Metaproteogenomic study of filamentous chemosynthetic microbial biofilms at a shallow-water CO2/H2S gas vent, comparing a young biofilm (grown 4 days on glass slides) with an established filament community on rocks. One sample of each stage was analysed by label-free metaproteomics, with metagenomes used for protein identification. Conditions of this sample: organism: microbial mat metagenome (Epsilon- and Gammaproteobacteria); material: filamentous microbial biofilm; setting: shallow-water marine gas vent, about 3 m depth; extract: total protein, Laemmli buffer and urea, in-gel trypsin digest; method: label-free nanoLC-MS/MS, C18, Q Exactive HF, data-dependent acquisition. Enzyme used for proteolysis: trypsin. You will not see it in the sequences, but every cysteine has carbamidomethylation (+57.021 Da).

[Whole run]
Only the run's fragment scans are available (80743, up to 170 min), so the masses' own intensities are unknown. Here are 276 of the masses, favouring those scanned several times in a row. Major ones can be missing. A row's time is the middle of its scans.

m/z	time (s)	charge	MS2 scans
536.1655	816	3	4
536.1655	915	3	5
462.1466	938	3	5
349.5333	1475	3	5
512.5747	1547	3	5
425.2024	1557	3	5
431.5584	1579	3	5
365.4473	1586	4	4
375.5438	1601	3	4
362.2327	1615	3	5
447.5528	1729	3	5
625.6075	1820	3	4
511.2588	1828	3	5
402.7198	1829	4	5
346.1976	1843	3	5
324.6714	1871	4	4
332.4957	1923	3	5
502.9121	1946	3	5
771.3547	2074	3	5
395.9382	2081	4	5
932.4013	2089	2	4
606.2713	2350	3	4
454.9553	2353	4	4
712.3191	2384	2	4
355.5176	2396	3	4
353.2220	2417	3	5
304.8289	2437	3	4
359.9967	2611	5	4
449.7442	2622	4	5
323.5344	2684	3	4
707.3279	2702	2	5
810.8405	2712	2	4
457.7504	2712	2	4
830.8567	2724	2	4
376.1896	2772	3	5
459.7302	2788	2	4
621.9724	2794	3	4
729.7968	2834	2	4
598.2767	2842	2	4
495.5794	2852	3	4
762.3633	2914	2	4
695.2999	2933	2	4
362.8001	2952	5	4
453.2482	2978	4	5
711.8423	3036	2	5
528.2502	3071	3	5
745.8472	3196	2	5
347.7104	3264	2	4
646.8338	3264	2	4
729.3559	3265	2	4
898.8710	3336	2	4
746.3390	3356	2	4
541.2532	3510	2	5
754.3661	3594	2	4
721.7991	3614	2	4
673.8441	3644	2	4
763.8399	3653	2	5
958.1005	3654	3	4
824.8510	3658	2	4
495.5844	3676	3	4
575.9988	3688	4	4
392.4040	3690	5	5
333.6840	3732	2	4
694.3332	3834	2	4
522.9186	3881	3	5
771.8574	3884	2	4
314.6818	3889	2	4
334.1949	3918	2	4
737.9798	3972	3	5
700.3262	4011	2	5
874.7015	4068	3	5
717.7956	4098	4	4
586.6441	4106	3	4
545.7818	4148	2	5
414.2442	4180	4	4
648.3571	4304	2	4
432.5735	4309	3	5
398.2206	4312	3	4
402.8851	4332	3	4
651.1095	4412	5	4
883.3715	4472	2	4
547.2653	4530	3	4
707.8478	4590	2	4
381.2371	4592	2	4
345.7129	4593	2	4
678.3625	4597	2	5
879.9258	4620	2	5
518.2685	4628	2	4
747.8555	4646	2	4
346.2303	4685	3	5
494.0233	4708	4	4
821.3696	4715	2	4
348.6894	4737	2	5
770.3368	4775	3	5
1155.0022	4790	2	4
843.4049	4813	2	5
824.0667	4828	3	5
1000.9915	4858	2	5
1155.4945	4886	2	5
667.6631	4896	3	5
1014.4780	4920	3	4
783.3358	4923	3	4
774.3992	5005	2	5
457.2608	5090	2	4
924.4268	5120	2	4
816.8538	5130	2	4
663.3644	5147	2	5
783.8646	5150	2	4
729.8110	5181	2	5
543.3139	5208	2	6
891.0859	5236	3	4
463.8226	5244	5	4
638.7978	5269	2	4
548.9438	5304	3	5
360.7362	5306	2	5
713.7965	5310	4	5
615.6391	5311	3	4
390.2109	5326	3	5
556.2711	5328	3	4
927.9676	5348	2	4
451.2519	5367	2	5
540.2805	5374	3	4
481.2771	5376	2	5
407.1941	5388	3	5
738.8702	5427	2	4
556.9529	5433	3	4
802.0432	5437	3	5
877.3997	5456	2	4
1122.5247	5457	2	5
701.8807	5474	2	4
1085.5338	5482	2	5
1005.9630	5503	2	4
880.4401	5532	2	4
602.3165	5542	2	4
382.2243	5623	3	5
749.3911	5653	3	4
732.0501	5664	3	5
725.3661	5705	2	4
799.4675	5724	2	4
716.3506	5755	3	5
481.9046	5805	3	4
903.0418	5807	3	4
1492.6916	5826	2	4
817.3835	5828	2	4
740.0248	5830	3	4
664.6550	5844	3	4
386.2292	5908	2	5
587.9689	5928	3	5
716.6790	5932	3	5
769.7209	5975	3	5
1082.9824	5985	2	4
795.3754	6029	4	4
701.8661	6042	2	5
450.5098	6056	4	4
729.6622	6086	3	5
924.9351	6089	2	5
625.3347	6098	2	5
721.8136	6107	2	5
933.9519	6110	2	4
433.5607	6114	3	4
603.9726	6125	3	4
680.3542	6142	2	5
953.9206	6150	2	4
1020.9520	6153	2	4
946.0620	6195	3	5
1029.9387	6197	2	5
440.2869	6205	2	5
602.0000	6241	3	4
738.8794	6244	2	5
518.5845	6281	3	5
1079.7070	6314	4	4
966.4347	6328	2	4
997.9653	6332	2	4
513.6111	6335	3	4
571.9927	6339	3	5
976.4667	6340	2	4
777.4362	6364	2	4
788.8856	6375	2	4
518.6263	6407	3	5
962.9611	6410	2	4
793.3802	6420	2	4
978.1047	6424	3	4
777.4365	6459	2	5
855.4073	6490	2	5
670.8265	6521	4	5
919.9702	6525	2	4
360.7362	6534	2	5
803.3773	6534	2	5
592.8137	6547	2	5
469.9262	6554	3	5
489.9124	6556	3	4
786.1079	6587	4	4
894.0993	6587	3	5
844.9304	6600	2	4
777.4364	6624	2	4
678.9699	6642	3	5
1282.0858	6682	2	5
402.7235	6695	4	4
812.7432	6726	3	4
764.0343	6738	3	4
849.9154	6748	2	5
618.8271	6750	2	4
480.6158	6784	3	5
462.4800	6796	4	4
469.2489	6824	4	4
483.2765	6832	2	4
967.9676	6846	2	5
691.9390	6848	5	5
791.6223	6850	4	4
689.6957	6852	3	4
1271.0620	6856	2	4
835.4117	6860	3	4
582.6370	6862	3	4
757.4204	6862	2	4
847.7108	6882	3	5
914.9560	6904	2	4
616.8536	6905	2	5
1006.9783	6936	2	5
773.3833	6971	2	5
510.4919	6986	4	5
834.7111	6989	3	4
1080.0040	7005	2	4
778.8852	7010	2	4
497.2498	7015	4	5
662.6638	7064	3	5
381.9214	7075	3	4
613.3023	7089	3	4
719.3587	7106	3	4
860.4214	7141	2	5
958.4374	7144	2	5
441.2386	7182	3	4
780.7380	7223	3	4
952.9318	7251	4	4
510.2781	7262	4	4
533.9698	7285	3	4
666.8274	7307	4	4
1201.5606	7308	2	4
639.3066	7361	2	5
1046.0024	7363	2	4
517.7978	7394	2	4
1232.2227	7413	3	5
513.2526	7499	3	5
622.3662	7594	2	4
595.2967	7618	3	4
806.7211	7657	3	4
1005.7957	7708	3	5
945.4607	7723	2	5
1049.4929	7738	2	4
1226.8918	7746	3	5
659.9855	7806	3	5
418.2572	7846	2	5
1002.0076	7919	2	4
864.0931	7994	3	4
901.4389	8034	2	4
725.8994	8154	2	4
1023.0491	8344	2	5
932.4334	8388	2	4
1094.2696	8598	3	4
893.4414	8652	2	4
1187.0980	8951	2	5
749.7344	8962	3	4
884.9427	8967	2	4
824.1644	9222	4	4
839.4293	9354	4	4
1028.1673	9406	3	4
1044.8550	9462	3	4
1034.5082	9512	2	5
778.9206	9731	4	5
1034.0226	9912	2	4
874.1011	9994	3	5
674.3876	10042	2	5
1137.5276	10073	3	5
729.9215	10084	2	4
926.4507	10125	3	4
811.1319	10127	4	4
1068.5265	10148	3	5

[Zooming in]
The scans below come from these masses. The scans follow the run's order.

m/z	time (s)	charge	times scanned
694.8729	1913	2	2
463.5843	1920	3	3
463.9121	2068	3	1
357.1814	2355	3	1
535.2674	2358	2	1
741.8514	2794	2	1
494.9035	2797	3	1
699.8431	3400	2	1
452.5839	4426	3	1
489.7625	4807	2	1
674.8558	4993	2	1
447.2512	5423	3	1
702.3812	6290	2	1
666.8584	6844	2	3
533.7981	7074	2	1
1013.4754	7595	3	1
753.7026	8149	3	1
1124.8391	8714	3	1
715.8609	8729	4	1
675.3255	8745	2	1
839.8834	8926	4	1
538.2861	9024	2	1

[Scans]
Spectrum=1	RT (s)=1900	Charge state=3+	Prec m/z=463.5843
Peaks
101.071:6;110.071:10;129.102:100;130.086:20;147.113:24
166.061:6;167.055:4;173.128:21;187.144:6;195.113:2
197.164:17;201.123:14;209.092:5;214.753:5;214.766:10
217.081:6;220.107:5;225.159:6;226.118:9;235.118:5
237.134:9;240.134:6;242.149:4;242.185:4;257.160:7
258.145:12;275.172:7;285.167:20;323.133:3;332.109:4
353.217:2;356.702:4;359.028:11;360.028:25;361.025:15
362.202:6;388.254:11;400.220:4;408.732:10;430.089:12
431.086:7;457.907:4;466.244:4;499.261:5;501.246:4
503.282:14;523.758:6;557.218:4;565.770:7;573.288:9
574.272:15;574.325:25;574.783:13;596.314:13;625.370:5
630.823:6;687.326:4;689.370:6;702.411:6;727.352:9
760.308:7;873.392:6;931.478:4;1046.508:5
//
Ion assignments:
  129.102 y1-H2O
  574.325 y5
  147.113 y1
  130.086 y1-NH3
  503.282 y4
  258.145 y2-NH3
  388.254 y3
  408.732 y7++
  573.288 b5
  565.770 y10-NH3++
  275.172 y2
  257.160 y2-H2O
  101.071 imm(Q)
  630.823 y11++
  225.159 b2-NH3
  702.411 y6
  523.758 y9++
  1046.508 y9
  457.907 p-NH3+++
  400.220 y7-NH3++
  501.246 b9++
  687.326 b6
  242.185 b2
  931.478 y8
  466.244 y8++
  332.109 internal TDD
Suggested sequence: KITDDNKADLQK
Confidence in the match: 0.99
Lower-ranked matches: -

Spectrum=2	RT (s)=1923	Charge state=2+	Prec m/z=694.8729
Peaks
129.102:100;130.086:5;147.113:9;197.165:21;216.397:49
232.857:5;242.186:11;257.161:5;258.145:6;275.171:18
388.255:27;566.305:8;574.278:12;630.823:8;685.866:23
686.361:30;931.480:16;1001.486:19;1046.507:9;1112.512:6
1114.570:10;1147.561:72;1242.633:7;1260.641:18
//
Same neutral mass as scan 1, at another charge and at about the same time. Recurring here: that scan's b2, y1, y2, y3, y8, y9 and y11++.
Ion assignments:
  129.102 y1-H2O
  1147.561 y10
  686.361 p-NH3++
  388.255 y3
  685.866 p-H2O++
  1001.486 b9
  275.171 y2
  1260.641 y11
  931.480 y8
  574.278 y10++
  242.186 b2
  1114.570 b10
  1046.507 y9
  147.113 y1
  630.823 y11++
  1242.633 b11
  258.145 y2-NH3
  130.086 y1-NH3
  257.161 y2-H2O
Suggested sequence: KITDDNKADLQK
Confidence in the match: 0.99
Lower-ranked matches: -

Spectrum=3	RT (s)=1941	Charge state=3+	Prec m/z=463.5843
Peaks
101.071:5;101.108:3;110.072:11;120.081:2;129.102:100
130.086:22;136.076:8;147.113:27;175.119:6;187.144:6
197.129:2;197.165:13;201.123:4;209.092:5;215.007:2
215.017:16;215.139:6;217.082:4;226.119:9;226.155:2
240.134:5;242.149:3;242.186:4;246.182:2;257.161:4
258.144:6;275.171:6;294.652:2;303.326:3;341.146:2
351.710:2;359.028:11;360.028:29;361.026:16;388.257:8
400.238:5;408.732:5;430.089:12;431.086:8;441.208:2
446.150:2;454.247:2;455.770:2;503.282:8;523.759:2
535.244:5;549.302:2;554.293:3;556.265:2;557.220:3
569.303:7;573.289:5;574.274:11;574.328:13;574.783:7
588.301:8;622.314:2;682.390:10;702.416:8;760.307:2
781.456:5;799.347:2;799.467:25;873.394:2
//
Same precursor as scan 1. Recurring here: scan 1's b5, y1, y2, y3, y4, y6, y7++ and y9++.
Ion assignments:
  129.102 y1-H2O
  147.113 y1
  130.086 y1-NH3
  388.257 y3
  503.282 y4
  702.416 y6
  258.144 y2-NH3
  275.171 y2
  408.732 y7++
  573.289 b5
  101.071 imm(Q)
  257.161 y2-H2O
  242.186 b2
  101.108 a1
  446.150 internal TDDN
  523.759 y9++
  622.314 y11-NH3++
  556.265 b5-NH3
  351.710 y6++
Suggested sequence: KITDDNKADLQK
Confidence in the match: 0.99
Lower-ranked matches: -

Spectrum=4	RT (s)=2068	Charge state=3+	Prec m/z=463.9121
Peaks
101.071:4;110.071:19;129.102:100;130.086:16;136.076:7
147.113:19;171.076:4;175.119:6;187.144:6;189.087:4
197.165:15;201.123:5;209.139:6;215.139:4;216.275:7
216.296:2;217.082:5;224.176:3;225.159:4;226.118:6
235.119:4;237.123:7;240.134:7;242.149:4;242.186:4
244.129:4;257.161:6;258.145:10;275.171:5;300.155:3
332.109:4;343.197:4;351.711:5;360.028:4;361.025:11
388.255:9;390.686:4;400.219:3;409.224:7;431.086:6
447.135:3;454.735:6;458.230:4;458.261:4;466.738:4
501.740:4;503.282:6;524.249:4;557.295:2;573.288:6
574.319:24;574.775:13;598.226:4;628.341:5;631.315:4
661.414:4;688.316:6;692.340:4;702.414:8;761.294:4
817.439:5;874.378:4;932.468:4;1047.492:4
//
Compared with scan 2, this peptide measures about 0.98 Da heavier. The peaks in common include scan 2's b2, y1, y2 and y3. Moved by the same mass, divided by the ion's charge: scan 2's y8 to 932.468, y9 to 1047.492, y10++ to 574.775, y11++ to 631.315.
Ion assignments:
  129.102 y1-H2O
  574.319 y5
  147.113 y1
  130.086 y1-NH3
  574.775 y10++
  258.145 y2-NH3
  388.255 y3
  702.414 y6
  409.224 y7++
  688.316 b6
  573.288 b5
  503.282 y4
  257.161 y2-H2O
  275.171 y2
  817.439 y7
  351.711 y6++
  458.261 b4
  466.738 y8++
  932.468 y8
  631.315 y11++
  524.249 y9++
  225.159 b2-NH3
  1047.492 y9
  332.109 internal TDD
  101.071 imm(Q)
  242.186 b2
  343.197 y6-NH3++
  501.740 b9++
  300.155 internal ADL
  400.219 y7-H2O++
  447.135 internal TDDN(deam)
  224.176 b2-H2O
  557.295 y5-NH3
Suggested sequence: KITDDN(deam)KADLQK
Confidence in the match: 0.99
Lower-ranked matches: -

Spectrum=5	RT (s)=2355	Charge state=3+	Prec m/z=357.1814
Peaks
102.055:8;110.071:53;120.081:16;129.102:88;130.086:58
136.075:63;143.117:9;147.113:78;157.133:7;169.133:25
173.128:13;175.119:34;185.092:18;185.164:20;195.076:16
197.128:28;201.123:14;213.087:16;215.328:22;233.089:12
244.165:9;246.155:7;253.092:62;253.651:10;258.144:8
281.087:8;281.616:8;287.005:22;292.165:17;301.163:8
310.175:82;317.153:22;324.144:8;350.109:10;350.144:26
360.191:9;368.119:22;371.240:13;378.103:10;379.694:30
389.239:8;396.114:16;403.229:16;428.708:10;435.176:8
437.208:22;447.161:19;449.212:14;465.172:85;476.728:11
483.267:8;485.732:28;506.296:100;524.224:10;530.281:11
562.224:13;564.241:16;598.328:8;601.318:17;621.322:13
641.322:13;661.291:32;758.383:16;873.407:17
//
Ion assignments:
  506.296 y4
  129.102 y1-H2O
  465.172 internal PDHD
  310.175 y2
  147.113 y1
  136.075 imm(Y)
  253.092 internal DH
  130.086 y1-NH3
  110.071 imm(H)
  661.291 b6
  379.694 y6++
  197.128 b2
  485.732 y8++
  350.144 internal PDH
  169.133 a2
  368.119 internal DHD
  437.208 y7++
  185.092 internal PD-CO
  873.407 y7
  292.165 y2-H2O
  564.241 b5
  758.383 y6
  213.087 internal PD
  449.212 b4
  621.322 y5
  562.224 internal PDHDP
  476.728 y8-H2O++
  253.651 y4++
  360.191 internal PVY
Suggested sequence: VPDHDPVYK
Confidence in the match: 0.99
Lower-ranked matches: -

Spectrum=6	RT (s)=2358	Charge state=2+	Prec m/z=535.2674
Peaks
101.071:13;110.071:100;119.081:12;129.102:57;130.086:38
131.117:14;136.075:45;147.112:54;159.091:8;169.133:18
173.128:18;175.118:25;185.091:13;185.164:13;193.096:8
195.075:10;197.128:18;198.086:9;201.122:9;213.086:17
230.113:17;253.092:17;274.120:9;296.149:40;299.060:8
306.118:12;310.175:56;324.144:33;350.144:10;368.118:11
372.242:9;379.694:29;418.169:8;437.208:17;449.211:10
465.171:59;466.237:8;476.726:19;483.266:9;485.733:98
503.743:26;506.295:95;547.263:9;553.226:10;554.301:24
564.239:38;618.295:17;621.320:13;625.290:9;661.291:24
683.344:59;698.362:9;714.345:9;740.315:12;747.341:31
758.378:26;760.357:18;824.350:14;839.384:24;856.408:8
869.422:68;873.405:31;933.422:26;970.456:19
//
Same neutral mass as scan 5, at another charge and at about the same time. The peaks in common include that scan's y2, y4, y5, y6, y6++, y7, y7++ and y8++.
Ion assignments:
  110.071 imm(H)
  485.733 y8++
  506.295 y4
  465.171 internal PDHD
  129.102 y1-H2O
  310.175 y2
  147.112 y1
  136.075 imm(Y)
  130.086 y1-NH3
  564.239 b5
  873.405 y7
  379.694 y6++
  758.378 y6
  661.291 b6
  970.456 y8
  476.726 y8-H2O++
  169.133 a2
  760.357 b7
  197.128 b2
  213.086 internal PD
  437.208 y7++
  253.092 internal DH
  621.320 y5
  185.091 internal PD-CO
  368.118 internal DHD
  350.144 internal PDH
  449.211 b4
Suggested sequence: VPDHDPVYK
Confidence in the match: 0.99
Lower-ranked matches: -

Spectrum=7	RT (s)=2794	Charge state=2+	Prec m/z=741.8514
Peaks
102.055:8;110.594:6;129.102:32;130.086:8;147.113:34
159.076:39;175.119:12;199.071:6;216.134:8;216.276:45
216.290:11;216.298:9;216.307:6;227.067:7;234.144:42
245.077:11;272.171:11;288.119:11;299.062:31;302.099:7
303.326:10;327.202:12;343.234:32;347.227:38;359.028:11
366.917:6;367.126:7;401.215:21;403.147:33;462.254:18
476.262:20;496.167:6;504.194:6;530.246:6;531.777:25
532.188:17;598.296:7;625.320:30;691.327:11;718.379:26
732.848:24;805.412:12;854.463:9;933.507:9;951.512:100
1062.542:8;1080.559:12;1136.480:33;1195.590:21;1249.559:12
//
Ion assignments:
  951.512 y8
  234.144 y2
  159.076 b2
  347.227 y3
  147.113 y1
  403.147 b4
  1136.480 b10
  129.102 y1-H2O
  625.320 y5
  718.379 internal PSK(me)YDL
  531.777 y9-H2O++
  732.848 p-H2O++
  1195.590 y10
  476.262 y8++
  462.254 y4
  532.188 b5
  1249.559 b11
  327.202 internal PSK(me)
  1080.559 y9
  691.327 y12++
  245.077 internal ED
  288.119 b3
  933.507 y8-H2O
  854.463 y7
  102.055 imm(E)
  130.086 y1-NH3
  1062.542 y9-H2O
  216.134 y2-H2O
  227.067 internal ED-H2O
  598.296 y10++
  302.099 internal GED
  504.194 a5
Suggested sequence: TGEDEPSK(me)YDLSK
Confidence in the match: 0.85
Lower-ranked matches: -

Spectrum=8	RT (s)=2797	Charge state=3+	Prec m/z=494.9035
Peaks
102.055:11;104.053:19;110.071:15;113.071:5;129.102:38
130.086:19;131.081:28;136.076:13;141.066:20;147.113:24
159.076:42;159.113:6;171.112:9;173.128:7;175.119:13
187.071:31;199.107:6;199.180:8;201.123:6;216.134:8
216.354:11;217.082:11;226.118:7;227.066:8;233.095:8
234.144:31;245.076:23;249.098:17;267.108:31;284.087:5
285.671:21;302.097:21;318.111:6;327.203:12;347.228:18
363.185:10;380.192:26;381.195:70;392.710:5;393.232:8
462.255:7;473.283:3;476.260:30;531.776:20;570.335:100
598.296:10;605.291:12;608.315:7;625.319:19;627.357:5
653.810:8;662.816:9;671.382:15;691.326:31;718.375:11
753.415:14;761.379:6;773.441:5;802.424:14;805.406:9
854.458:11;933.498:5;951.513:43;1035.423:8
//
Same neutral mass as scan 7, in a different charge state and at about the same time. The peaks in common include scan 7's y3, y4, y5, y7, y8, y8++, y10++ and y12++.
Ion assignments:
  951.513 y8
  159.076 b2
  129.102 y1-H2O
  234.144 y2
  691.326 y12++
  476.260 y8++
  131.081 a2
  147.113 y1
  302.097 internal GED
  141.066 b2-H2O
  531.776 y9-H2O++
  130.086 y1-NH3
  625.319 y5
  347.228 y3
  136.076 imm(Y)
  327.203 internal PSK(me)
  605.291 internal PSK(me)YD
  854.458 y7
  102.055 imm(E)
  718.375 internal PSK(me)YDL
  598.296 y10++
  662.816 y11++
  653.810 y11-H2O++
  216.134 y2-H2O
  462.255 y4
  933.498 y8-H2O
  284.087 internal GED-H2O
Suggested sequence: TGEDEPSK(me)YDLSK
Confidence in the match: 0.65
Lower-ranked matches: -

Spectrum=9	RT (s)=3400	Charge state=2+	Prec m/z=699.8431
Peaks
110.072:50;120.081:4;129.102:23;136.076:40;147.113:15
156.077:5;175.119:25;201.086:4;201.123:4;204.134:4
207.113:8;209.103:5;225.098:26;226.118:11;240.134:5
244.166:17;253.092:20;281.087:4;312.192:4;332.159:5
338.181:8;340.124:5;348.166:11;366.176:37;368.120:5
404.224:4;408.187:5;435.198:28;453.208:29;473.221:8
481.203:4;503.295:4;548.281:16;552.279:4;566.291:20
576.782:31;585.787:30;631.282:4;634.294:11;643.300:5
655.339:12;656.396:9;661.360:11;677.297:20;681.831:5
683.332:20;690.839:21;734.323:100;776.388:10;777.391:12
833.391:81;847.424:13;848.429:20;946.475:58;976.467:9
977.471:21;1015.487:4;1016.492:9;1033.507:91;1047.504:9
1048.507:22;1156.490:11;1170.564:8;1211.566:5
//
Ion assignments:
  734.323 y6
  1033.507 y9
  833.391 y7
  946.475 y8
  110.072 imm(H)
  366.176 b3
  576.782 y10-H2O++
  585.787 y10++
  453.208 b4
  435.198 b4-H2O
  225.098 internal HS
  175.119 y1
  690.839 p-H2O++
  253.092 internal DH
  677.297 y5
  566.291 b5
  548.281 b5-H2O
  348.166 b3-H2O
  634.294 y11-H2O++
  1170.564 y10
  338.181 a3
  340.124 internal DHS
  643.300 y11++
  1015.487 y9-H2O
  201.123 a2
Suggested sequence: IDHSLVGNVCER
Confidence in the match: 0.99
Lower-ranked matches: -

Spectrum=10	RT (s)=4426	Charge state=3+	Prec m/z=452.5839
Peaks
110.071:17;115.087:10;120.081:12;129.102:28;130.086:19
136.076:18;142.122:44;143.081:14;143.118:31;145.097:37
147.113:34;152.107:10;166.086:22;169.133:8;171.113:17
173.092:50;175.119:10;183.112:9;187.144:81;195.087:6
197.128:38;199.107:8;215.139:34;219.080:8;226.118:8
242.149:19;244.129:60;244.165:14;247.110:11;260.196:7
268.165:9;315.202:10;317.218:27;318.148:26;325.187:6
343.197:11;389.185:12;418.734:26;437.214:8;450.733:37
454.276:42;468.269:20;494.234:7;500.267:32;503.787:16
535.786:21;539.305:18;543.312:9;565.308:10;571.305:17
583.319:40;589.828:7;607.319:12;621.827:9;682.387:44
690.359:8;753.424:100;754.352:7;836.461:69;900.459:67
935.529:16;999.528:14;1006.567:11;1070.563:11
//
Ion assignments:
  753.424 y7
  187.144 a2
  836.461 y8-CH4SO
  900.459 y8
  244.129 internal TAA
  173.092 internal TA
  682.387 y6
  454.276 y4
  583.319 y5
  197.128 b2-H2O
  145.097 internal TA-CO
  450.733 y8++
  147.113 y1
  215.139 b2
  500.267 y9++
  143.118 internal AV-CO
  129.102 y1-H2O
  317.218 y3
  418.734 y8-CH4SO++
  318.148 internal AVM(ox)
  535.786 y10++
  468.269 y9-CH4SO++
  242.149 internal AAV
  130.086 y1-NH3
  539.305 y11-CH4SO++
  171.113 internal AV
  110.071 imm(H)
  571.305 y11++
  503.787 y10-CH4SO++
  935.529 y9-CH4SO
  143.081 internal AA
  999.528 y9
  389.185 internal AAVM(ox)
  247.110 internal VM(ox)
  1070.563 y10
  343.197 internal TAAV
  1006.567 y10-CH4SO
  115.087 internal AA-CO
  565.308 y5-H2O
  621.827 y12++
  268.165 b3-H2O
  226.118 internal TAA-H2O
  437.214 internal AVEH
  219.080 internal M(ox)A
  260.196 y2
  589.828 y12-CH4SO++
  195.087 internal HG
Suggested sequence: ITAAVM(ox)AVEHGLK
Confidence in the match: 0.99
Lower-ranked matches: -

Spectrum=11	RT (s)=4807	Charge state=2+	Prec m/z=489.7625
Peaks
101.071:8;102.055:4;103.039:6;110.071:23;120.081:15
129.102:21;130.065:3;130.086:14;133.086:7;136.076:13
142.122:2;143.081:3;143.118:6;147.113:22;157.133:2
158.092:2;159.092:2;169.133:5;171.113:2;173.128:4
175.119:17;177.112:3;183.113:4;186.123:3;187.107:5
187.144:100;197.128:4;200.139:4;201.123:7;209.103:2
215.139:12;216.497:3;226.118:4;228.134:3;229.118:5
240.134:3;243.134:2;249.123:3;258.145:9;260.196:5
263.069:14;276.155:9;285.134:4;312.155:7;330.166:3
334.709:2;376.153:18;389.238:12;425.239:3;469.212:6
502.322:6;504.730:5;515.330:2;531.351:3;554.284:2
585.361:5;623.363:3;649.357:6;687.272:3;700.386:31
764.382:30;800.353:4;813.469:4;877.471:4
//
Ion assignments:
  187.144 a2
  700.386 y6-CH4SO
  764.382 y6
  147.113 y1
  129.102 y1-H2O
  376.153 internal LDM(ox)
  263.069 internal DM(ox)
  130.086 y1-NH3
  389.238 y3
  215.139 b2
  276.155 y2
  258.145 y2-H2O
  312.155 b3-H2O
  201.123 internal LD-CO
  502.322 y4
  649.357 y5
  585.361 y5-CH4SO
  229.118 internal LD
  877.471 y7
  197.128 b2-H2O
  102.055 imm(E)
  813.469 y7-CH4SO
  330.166 b3
  243.134 internal LE
Suggested sequence: TLDM(ox)ILEK
Confidence in the match: 0.99
Lower-ranked matches: -

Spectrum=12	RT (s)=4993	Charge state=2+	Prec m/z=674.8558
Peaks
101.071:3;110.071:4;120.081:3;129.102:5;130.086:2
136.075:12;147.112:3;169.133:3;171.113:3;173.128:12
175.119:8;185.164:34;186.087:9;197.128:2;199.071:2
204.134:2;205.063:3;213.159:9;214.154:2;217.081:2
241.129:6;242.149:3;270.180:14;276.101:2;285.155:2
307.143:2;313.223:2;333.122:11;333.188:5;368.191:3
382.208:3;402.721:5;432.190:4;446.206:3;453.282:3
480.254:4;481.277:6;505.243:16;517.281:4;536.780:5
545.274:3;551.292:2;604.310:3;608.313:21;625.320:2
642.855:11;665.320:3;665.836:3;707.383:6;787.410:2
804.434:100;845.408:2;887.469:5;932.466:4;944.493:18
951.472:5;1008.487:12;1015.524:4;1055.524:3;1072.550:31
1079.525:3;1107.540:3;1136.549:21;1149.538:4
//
Ion assignments:
  804.434 y8
  185.164 a2
  1072.550 y12-CH4SO
  1136.549 y12
  608.313 y6
  944.493 y10-CH4SO
  270.180 b3
  1008.487 y10
  642.855 p-CH4SO++
  333.122 internal GAGM(ox)
  186.087 internal GAG
  213.159 b2
  175.119 y1
  481.277 b6-CH4SO
  707.383 y7
  402.721 y8++
  951.472 y9
  333.188 y3
  887.469 y9-CH4SO
  517.281 a6
  1015.524 y11-CH4SO
  480.254 y4
  205.063 internal GM(ox)
  169.133 internal PV-CO
  1079.525 y11
  242.149 internal IGA
  171.113 internal IG
  120.081 imm(F)
  545.274 b6
  1055.524 b12-H2O
  625.320 y13++
  197.128 internal PV
  276.101 internal AGM(ox)
  787.410 y8-NH3
  551.292 y5
Suggested sequence: VIGAGM(ox)PVGAFGTR
Confidence in the match: 0.99
Lower-ranked matches: -

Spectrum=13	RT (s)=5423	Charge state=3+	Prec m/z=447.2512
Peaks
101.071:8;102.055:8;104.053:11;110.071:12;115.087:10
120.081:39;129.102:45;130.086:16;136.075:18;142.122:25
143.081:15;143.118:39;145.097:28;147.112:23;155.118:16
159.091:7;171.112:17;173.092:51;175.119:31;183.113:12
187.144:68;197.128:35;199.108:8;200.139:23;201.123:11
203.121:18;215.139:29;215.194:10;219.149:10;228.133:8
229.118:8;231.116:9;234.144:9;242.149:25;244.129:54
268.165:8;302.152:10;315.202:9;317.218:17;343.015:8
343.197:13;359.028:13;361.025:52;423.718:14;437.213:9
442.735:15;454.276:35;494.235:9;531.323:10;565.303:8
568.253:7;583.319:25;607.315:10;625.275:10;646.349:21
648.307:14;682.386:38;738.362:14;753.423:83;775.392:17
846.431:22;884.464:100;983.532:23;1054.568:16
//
Relative to scan 10, the neutral mass is about 16.00 Da lighter. The peaks in common include that scan's b2, y1, y3, y4, y5, y6 and y7. Moved by the same mass, divided by the ion's charge: scan 10's y8 to 884.464, y8++ to 442.735, y9 to 983.532, y10 to 1054.568.
Ion assignments:
  884.464 y8
  753.423 y7
  187.144 a2
  244.129 internal TAA
  173.092 internal TA
  129.102 y1-H2O
  143.118 internal AV-CO
  682.386 y6
  197.128 b2-H2O
  454.276 y4
  215.139 b2
  145.097 internal TA-CO
  242.149 internal AAV
  583.319 y5
  147.112 y1
  983.532 y9
  203.121 internal VM-CO
  171.112 internal AV
  317.218 y3
  130.086 y1-NH3
  1054.568 y10
  442.735 y8++
  143.081 internal AA
  343.197 internal TAAV
  110.071 imm(H)
  104.053 imm(M)
  201.123 internal VE-CO
  302.152 internal AVM
  115.087 internal AA-CO
  437.213 internal AVEH
  231.116 internal VM
  229.118 internal VE
  268.165 b3-H2O
  102.055 imm(E)
  565.303 y5-H2O
Suggested sequence: ITAAVMAVEHGLK
Confidence in the match: 0.99
Lower-ranked matches: -

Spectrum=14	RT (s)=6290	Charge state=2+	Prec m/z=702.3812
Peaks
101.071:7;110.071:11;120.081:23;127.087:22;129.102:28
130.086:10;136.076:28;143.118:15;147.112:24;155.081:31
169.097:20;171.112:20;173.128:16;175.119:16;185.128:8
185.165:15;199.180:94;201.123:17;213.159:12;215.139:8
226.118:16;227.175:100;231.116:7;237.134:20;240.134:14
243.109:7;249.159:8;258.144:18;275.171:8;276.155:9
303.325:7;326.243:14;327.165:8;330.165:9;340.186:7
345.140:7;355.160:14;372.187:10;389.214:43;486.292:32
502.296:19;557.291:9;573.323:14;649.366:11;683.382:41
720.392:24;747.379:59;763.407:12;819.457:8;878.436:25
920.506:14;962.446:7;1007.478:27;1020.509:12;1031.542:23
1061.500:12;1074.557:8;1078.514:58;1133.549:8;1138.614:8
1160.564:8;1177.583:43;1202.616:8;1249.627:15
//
Ion assignments:
  227.175 b2
  199.180 a2
  1078.514 y9
  1177.583 y10
  389.214 y3
  129.102 y1-H2O
  1007.478 y8
  878.436 y7
  147.112 y1
  120.081 imm(F)
  171.112 internal VA
  502.296 y4
  258.144 y2-NH3
  143.118 internal VA-CO
  185.165 internal LV-CO
  326.243 b3
  213.159 internal LV
  763.407 y6
  649.366 y5
  130.086 y1-NH3
  372.187 y3-NH3
  275.171 y2
  1160.564 y10-NH3
  101.071 imm(Q)
  243.109 internal NQ
Suggested sequence: ILVAEDNFINQK
Confidence in the match: 0.99
Lower-ranked matches: -

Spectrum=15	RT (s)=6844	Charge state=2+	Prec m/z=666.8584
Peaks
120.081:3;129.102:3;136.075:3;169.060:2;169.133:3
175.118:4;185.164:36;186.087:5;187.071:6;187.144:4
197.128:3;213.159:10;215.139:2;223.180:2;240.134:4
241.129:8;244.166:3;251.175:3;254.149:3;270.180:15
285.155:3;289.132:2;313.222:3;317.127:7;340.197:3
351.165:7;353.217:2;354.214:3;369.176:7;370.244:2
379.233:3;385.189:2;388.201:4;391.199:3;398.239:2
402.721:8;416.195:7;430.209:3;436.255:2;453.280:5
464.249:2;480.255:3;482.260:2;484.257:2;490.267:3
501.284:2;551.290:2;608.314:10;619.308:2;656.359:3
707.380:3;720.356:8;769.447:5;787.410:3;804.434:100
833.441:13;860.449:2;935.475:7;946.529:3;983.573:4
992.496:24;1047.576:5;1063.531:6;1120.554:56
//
Relative to scan 12, this peptide measures about 15.99 Da lighter. Recurring here: that scan's b3, y1, y4, y5, y6, y7, y8 and y8++. Moved by the same mass: that scan's y9 to 935.475, y10 to 992.496, y11 to 1063.531, y12 to 1120.554.
Ion assignments:
  804.434 y8
  1120.554 y12
  185.164 a2
  992.496 y10
  270.180 b3
  608.314 y6
  213.159 b2
  402.721 y8++
  317.127 internal GAGM
  935.475 y9
  1063.531 y11
  186.087 internal GAG
  175.118 y1
  707.380 y7
  197.128 internal PV
  787.410 y8-NH3
  480.255 y4
  120.081 imm(F)
  254.149 internal PVG
  169.133 internal PV-CO
  370.244 a5
  385.189 internal GMPV
  551.290 y5
  398.239 b5
Suggested sequence: VIGAGMPVGAFGTR
Confidence in the match: 0.99
Lower-ranked matches: -

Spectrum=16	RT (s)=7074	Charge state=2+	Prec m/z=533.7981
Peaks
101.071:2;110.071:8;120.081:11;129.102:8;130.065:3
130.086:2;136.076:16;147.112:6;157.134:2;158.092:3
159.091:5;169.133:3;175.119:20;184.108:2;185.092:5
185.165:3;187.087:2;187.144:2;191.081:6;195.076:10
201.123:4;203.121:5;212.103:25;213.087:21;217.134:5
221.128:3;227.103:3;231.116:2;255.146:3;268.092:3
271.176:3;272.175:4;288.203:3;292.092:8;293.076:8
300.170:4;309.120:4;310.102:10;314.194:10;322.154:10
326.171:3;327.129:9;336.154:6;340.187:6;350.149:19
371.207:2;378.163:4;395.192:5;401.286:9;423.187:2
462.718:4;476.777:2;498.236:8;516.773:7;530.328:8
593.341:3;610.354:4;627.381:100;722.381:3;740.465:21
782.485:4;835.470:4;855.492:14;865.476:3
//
Ion assignments:
  627.381 y5
  212.103 b2
  740.465 y6
  213.087 internal PD
  175.119 y1
  855.492 y7
  195.076 b2-NH3
  310.102 b3-NH3
  314.194 y5++
  401.286 y3
  327.129 b3
  530.328 y4
  340.187 internal IPE
  185.092 internal PD-CO
  309.120 b3-H2O
  610.354 y5-NH3
  227.103 internal PE
  288.203 y2
  326.171 internal PDI
  158.092 y1-NH3
  271.176 y2-NH3
  423.187 b4-NH3
  184.108 a2
  476.777 y8++
Suggested sequence: NPDIPELLR
Confidence in the match: 0.99
Lower-ranked matches: -

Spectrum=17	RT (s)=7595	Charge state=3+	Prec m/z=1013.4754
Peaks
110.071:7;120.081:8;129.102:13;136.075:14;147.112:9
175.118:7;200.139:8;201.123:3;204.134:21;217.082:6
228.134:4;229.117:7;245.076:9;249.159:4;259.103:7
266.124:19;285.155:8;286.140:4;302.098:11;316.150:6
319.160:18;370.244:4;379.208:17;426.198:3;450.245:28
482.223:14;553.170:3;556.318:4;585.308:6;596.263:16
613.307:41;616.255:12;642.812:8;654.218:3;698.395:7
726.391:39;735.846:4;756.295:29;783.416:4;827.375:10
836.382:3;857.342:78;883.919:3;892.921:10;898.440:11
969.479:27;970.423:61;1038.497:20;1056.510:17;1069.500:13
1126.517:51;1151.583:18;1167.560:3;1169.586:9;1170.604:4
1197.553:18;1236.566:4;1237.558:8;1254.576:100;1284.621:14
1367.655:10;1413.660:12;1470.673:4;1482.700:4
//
Ion assignments:
  1254.576 y12
  857.342 y7
  970.423 y8
  1126.517 y10
  613.307 b6
  726.391 b7
  756.295 y6
  450.245 b5
  969.479 b10
  204.134 y2
  1038.497 b11-H2O
  266.124 b3
  319.160 y3
  1197.553 y11
  1151.583 b12-H2O
  1056.510 b11
  379.208 b4
  596.263 y5
  482.223 y4
  136.075 imm(Y)
  1284.621 b13
  129.102 y1-H2O
  1069.500 y9
  1413.660 b14
  898.440 b9
  302.098 internal DEG
  1367.655 y13
  827.375 b17-H2O++
  892.921 b18++
  1169.586 b12
  245.076 internal DE
  147.112 y1
  285.155 internal NIG
  642.812 b13++
  200.139 internal NI-CO
  1237.558 y12-NH3
  698.395 a7
  110.071 imm(H)
  229.117 internal ID
  259.103 internal GSN
  316.150 internal SID
  217.082 internal DE-CO
  1236.566 y12-H2O
  228.134 internal NI
  286.140 internal IGD
  1470.673 b15
  783.416 b8
  735.846 b15++
  883.919 b18-H2O++
  553.170 internal CNYD
  201.123 internal SI
  836.382 b17++
Suggested sequence: AGHLAYIGDASIDEGSNIGAGVITCNYDGK
Confidence in the match: 0.99
Lower-ranked matches: -

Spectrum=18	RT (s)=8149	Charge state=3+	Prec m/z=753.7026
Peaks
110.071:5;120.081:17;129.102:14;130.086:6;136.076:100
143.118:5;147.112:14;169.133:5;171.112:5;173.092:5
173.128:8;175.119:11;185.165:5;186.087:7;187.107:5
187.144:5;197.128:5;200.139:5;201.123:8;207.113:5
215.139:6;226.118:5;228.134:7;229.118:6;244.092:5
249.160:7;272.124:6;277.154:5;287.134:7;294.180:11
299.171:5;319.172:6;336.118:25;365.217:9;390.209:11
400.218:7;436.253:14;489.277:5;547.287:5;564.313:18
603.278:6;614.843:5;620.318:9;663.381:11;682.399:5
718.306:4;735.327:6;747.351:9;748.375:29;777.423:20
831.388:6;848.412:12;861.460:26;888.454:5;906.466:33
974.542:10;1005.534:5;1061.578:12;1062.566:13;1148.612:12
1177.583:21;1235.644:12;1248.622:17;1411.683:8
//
Ion assignments: no ion series assigned
Suggested sequence: no confident match

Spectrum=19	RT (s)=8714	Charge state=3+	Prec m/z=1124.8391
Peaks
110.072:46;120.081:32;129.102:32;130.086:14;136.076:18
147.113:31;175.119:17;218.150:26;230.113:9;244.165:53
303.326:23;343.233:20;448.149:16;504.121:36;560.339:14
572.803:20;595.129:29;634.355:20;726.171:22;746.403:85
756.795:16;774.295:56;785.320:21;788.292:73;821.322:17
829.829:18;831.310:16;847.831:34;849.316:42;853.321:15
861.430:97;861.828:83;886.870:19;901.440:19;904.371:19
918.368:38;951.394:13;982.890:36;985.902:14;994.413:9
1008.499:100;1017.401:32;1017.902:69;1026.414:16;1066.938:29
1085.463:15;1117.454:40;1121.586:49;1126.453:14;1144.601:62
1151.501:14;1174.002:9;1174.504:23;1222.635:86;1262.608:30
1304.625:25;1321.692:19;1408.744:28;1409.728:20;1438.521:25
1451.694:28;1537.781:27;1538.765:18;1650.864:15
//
Ion assignments:
  1008.499 y9
  861.430 y8
  1222.635 y11
  746.403 y7
  861.828 b14++
  788.292 b13++
  1017.902 b17-NH3++
  1121.586 y10
  110.072 imm(H)
  849.316 b7
  1117.454 b19-H2O++
  918.368 b15++
  982.890 b16++
  1017.401 b17-H2O++
  120.081 imm(F)
  129.102 y1-H2O
  147.113 y1
  1066.938 b18-H2O++
  1537.781 y14
  218.150 y2
  1438.521 b12
  1174.504 b20-H2O++ M+1
  785.320 b7-CH4SO
  1321.692 y12
  136.076 imm(Y)
  821.322 a7
  448.149 b4
  1026.414 b17++
  831.310 b7-H2O
  853.321 b14-NH3++
  1650.864 y15
  560.339 y5
  130.086 y1-NH3
  1174.002 b20-H2O++
  230.113 internal TQ
Suggested sequence: M(ox)GNEYTHPDDFDHFIESVTLFN(deam)GETQLAK
Confidence in the match: 0.99
Lower-ranked matches: -

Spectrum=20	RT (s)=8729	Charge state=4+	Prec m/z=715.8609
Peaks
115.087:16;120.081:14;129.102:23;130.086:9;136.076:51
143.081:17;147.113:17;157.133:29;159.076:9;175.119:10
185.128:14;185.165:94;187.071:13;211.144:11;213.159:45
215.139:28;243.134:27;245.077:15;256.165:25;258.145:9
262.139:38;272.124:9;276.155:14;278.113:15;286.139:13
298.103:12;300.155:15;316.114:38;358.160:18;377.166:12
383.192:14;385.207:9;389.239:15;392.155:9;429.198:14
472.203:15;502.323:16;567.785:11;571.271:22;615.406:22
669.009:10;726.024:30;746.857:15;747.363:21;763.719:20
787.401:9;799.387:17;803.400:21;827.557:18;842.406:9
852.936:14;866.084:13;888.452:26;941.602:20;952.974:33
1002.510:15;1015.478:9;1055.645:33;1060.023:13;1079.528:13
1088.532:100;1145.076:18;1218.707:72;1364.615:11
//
Ion assignments:
  262.139 y2
  952.974 y17++
  888.452 y16++
  256.165 b3
  129.102 y1-H2O
  747.363 y13++ M+1
  803.400 y14++
  147.113 y1
  143.081 b2
  115.087 a2
  1002.510 y18++
  300.155 internal IAD
  746.857 y13++
  472.203 internal QIDD
  852.936 y15++
  1060.023 y19++
  286.139 internal ADV
  377.166 y3
  1364.615 y12
  567.785 y10++
  130.086 y1-NH3
  385.207 b4
Suggested sequence: AAIETAIADVEAVLKDDSATKEQIDDK isolated at M+1
Confidence in the match: 0.90
Lower-ranked matches: -

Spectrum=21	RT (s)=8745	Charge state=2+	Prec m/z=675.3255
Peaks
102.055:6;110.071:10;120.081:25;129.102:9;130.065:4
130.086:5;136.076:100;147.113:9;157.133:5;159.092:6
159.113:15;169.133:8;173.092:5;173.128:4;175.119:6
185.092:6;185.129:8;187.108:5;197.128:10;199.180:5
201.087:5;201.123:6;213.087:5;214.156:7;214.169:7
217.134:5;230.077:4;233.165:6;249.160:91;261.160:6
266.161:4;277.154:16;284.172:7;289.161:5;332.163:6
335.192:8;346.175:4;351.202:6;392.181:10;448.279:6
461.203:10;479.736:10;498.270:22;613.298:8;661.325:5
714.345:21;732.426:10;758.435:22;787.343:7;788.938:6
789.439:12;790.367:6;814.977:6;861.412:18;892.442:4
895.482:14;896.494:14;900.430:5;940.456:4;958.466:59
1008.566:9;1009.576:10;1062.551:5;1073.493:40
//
Ion assignments:
  136.076 imm(Y)
  249.160 a2
  958.466 y8
  1073.493 y9
  120.081 imm(F)
  498.270 y4
  714.345 y6
  861.412 y7
  277.154 b2
  461.203 internal N(deam)PFT
  392.181 b3
  479.736 y8++
  129.102 y1-H2O
  147.113 y1
  613.298 y5
  351.202 y3
  185.092 internal N(deam)P-CO
  213.087 internal N(deam)P
  130.086 y1-NH3
  346.175 internal PFT
  940.456 y8-H2O
Suggested sequence: YIN(deam)PFTDFGFK
Confidence in the match: 0.99
Lower-ranked matches: -

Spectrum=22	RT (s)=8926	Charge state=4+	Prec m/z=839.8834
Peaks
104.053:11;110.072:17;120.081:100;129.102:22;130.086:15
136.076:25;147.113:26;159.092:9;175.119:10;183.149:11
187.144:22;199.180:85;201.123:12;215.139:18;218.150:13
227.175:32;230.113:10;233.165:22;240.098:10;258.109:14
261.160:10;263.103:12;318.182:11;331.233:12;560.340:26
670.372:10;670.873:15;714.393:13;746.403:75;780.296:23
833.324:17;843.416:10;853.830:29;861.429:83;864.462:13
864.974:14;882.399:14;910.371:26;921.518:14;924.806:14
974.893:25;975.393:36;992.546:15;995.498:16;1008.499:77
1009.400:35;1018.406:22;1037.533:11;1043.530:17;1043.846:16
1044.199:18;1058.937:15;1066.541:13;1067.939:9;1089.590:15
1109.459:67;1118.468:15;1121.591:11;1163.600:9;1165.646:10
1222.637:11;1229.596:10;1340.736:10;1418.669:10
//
Compared with scan 19, the neutral mass is about 15.99 Da lighter. The peaks in common include scan 19's y1, y2, y5, y7, y8, y9, y10 and y11. Moved by the same mass, divided by the ion's charge: scan 19's b7 to 833.324, b13++ to 780.296, b14++ to 853.830, b15++ to 910.371, b16++ to 974.893.
Ion assignments:
  120.081 imm(F)
  861.429 y8
  1008.499 y9
  746.403 y7
  1109.459 b19-H2O++
  975.393 b16++ M+1
  1009.400 b17-H2O++
  853.830 b14++
  910.371 b15++
  560.340 y5
  147.113 y1
  974.893 b16++
  136.076 imm(Y)
  780.296 b13++
  1018.406 b17++
  129.102 y1-H2O
  187.144 internal TL-CO
  233.165 internal FI-CO
  215.139 internal TL
  833.324 b7
  110.072 imm(H)
  1058.937 b18-H2O++
  1118.468 b19++
  130.086 y1-NH3
  218.150 y2
  331.233 y3
  201.123 y2-NH3
  263.103 internal DF
  104.053 imm(M)
  1222.637 y11
  1121.591 y10
  261.160 internal FI
  230.113 internal TQ
  843.416 y8-H2O
  1067.939 b18++
Suggested sequence: MGNEYTHPDDFDHFIESVTLFN(deam)GETQLAK
Confidence in the match: 0.99
Lower-ranked matches: -

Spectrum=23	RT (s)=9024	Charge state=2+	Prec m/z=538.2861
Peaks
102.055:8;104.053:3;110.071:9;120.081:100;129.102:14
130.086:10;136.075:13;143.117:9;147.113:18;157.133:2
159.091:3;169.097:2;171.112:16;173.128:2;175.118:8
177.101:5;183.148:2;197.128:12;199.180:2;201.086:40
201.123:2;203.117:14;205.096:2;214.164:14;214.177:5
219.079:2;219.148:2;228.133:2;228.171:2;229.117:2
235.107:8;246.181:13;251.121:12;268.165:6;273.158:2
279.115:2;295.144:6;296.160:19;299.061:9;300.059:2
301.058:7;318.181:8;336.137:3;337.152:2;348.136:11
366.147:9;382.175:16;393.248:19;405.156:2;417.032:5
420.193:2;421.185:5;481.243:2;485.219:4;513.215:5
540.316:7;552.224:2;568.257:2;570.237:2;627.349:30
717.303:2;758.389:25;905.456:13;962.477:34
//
Ion assignments:
  120.081 imm(F)
  962.477 y8
  627.349 y5
  758.389 y6
  393.248 y3
  147.113 y1
  171.112 b2
  382.175 internal SFF
  129.102 y1-H2O
  905.456 y7
  246.181 y2
  251.121 internal FM-CO
  348.136 internal FMS-H2O
  130.086 y1-NH3
  366.147 internal FMS
  143.117 a2
  318.181 b3
  235.107 internal SF
  540.316 y4
  295.144 internal FF
  177.101 internal GF-CO
  513.215 internal FMSF
  336.137 internal GFM
  104.053 imm(M)
  481.243 internal SFFV
  228.171 y2-H2O
  279.115 internal FM
  205.096 internal GF
  219.079 internal MS
Suggested sequence: IGFMSFFVK
Confidence in the match: 0.50
Lower-ranked matches: LGFMSFFVK [0.50]
I/L variants: identical fragment masses.

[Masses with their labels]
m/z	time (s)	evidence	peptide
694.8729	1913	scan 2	KITDDNKADLQK
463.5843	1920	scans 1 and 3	KITDDNKADLQK
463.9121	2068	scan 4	KITDDN(deam)KADLQK
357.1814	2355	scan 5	VPDHDPVYK
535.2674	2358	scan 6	VPDHDPVYK
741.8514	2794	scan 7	TGEDEPSK(me)YDLSK
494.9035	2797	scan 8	TGEDEPSK(me)YDLSK (uncertain)
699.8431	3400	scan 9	IDHSLVGNVCER
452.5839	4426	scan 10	ITAAVM(ox)AVEHGLK
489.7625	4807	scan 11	TLDM(ox)ILEK
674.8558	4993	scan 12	VIGAGM(ox)PVGAFGTR
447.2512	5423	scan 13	ITAAVMAVEHGLK
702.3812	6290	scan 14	ILVAEDNFINQK
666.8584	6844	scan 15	VIGAGMPVGAFGTR
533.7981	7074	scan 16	NPDIPELLR
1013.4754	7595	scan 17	AGHLAYIGDASIDEGSNIGAGVITCNYDGK
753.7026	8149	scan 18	unknown
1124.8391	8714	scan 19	M(ox)GNEYTHPDDFDHFIESVTLFN(deam)GETQLAK
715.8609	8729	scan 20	AAIETAIADVEAVLKDDSATKEQIDDK isolated at M+1
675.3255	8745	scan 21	YIN(deam)PFTDFGFK
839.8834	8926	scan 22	MGNEYTHPDDFDHFIESVTLFN(deam)GETQLAK
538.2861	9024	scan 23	IGFMSFFVK (I or L uncertain)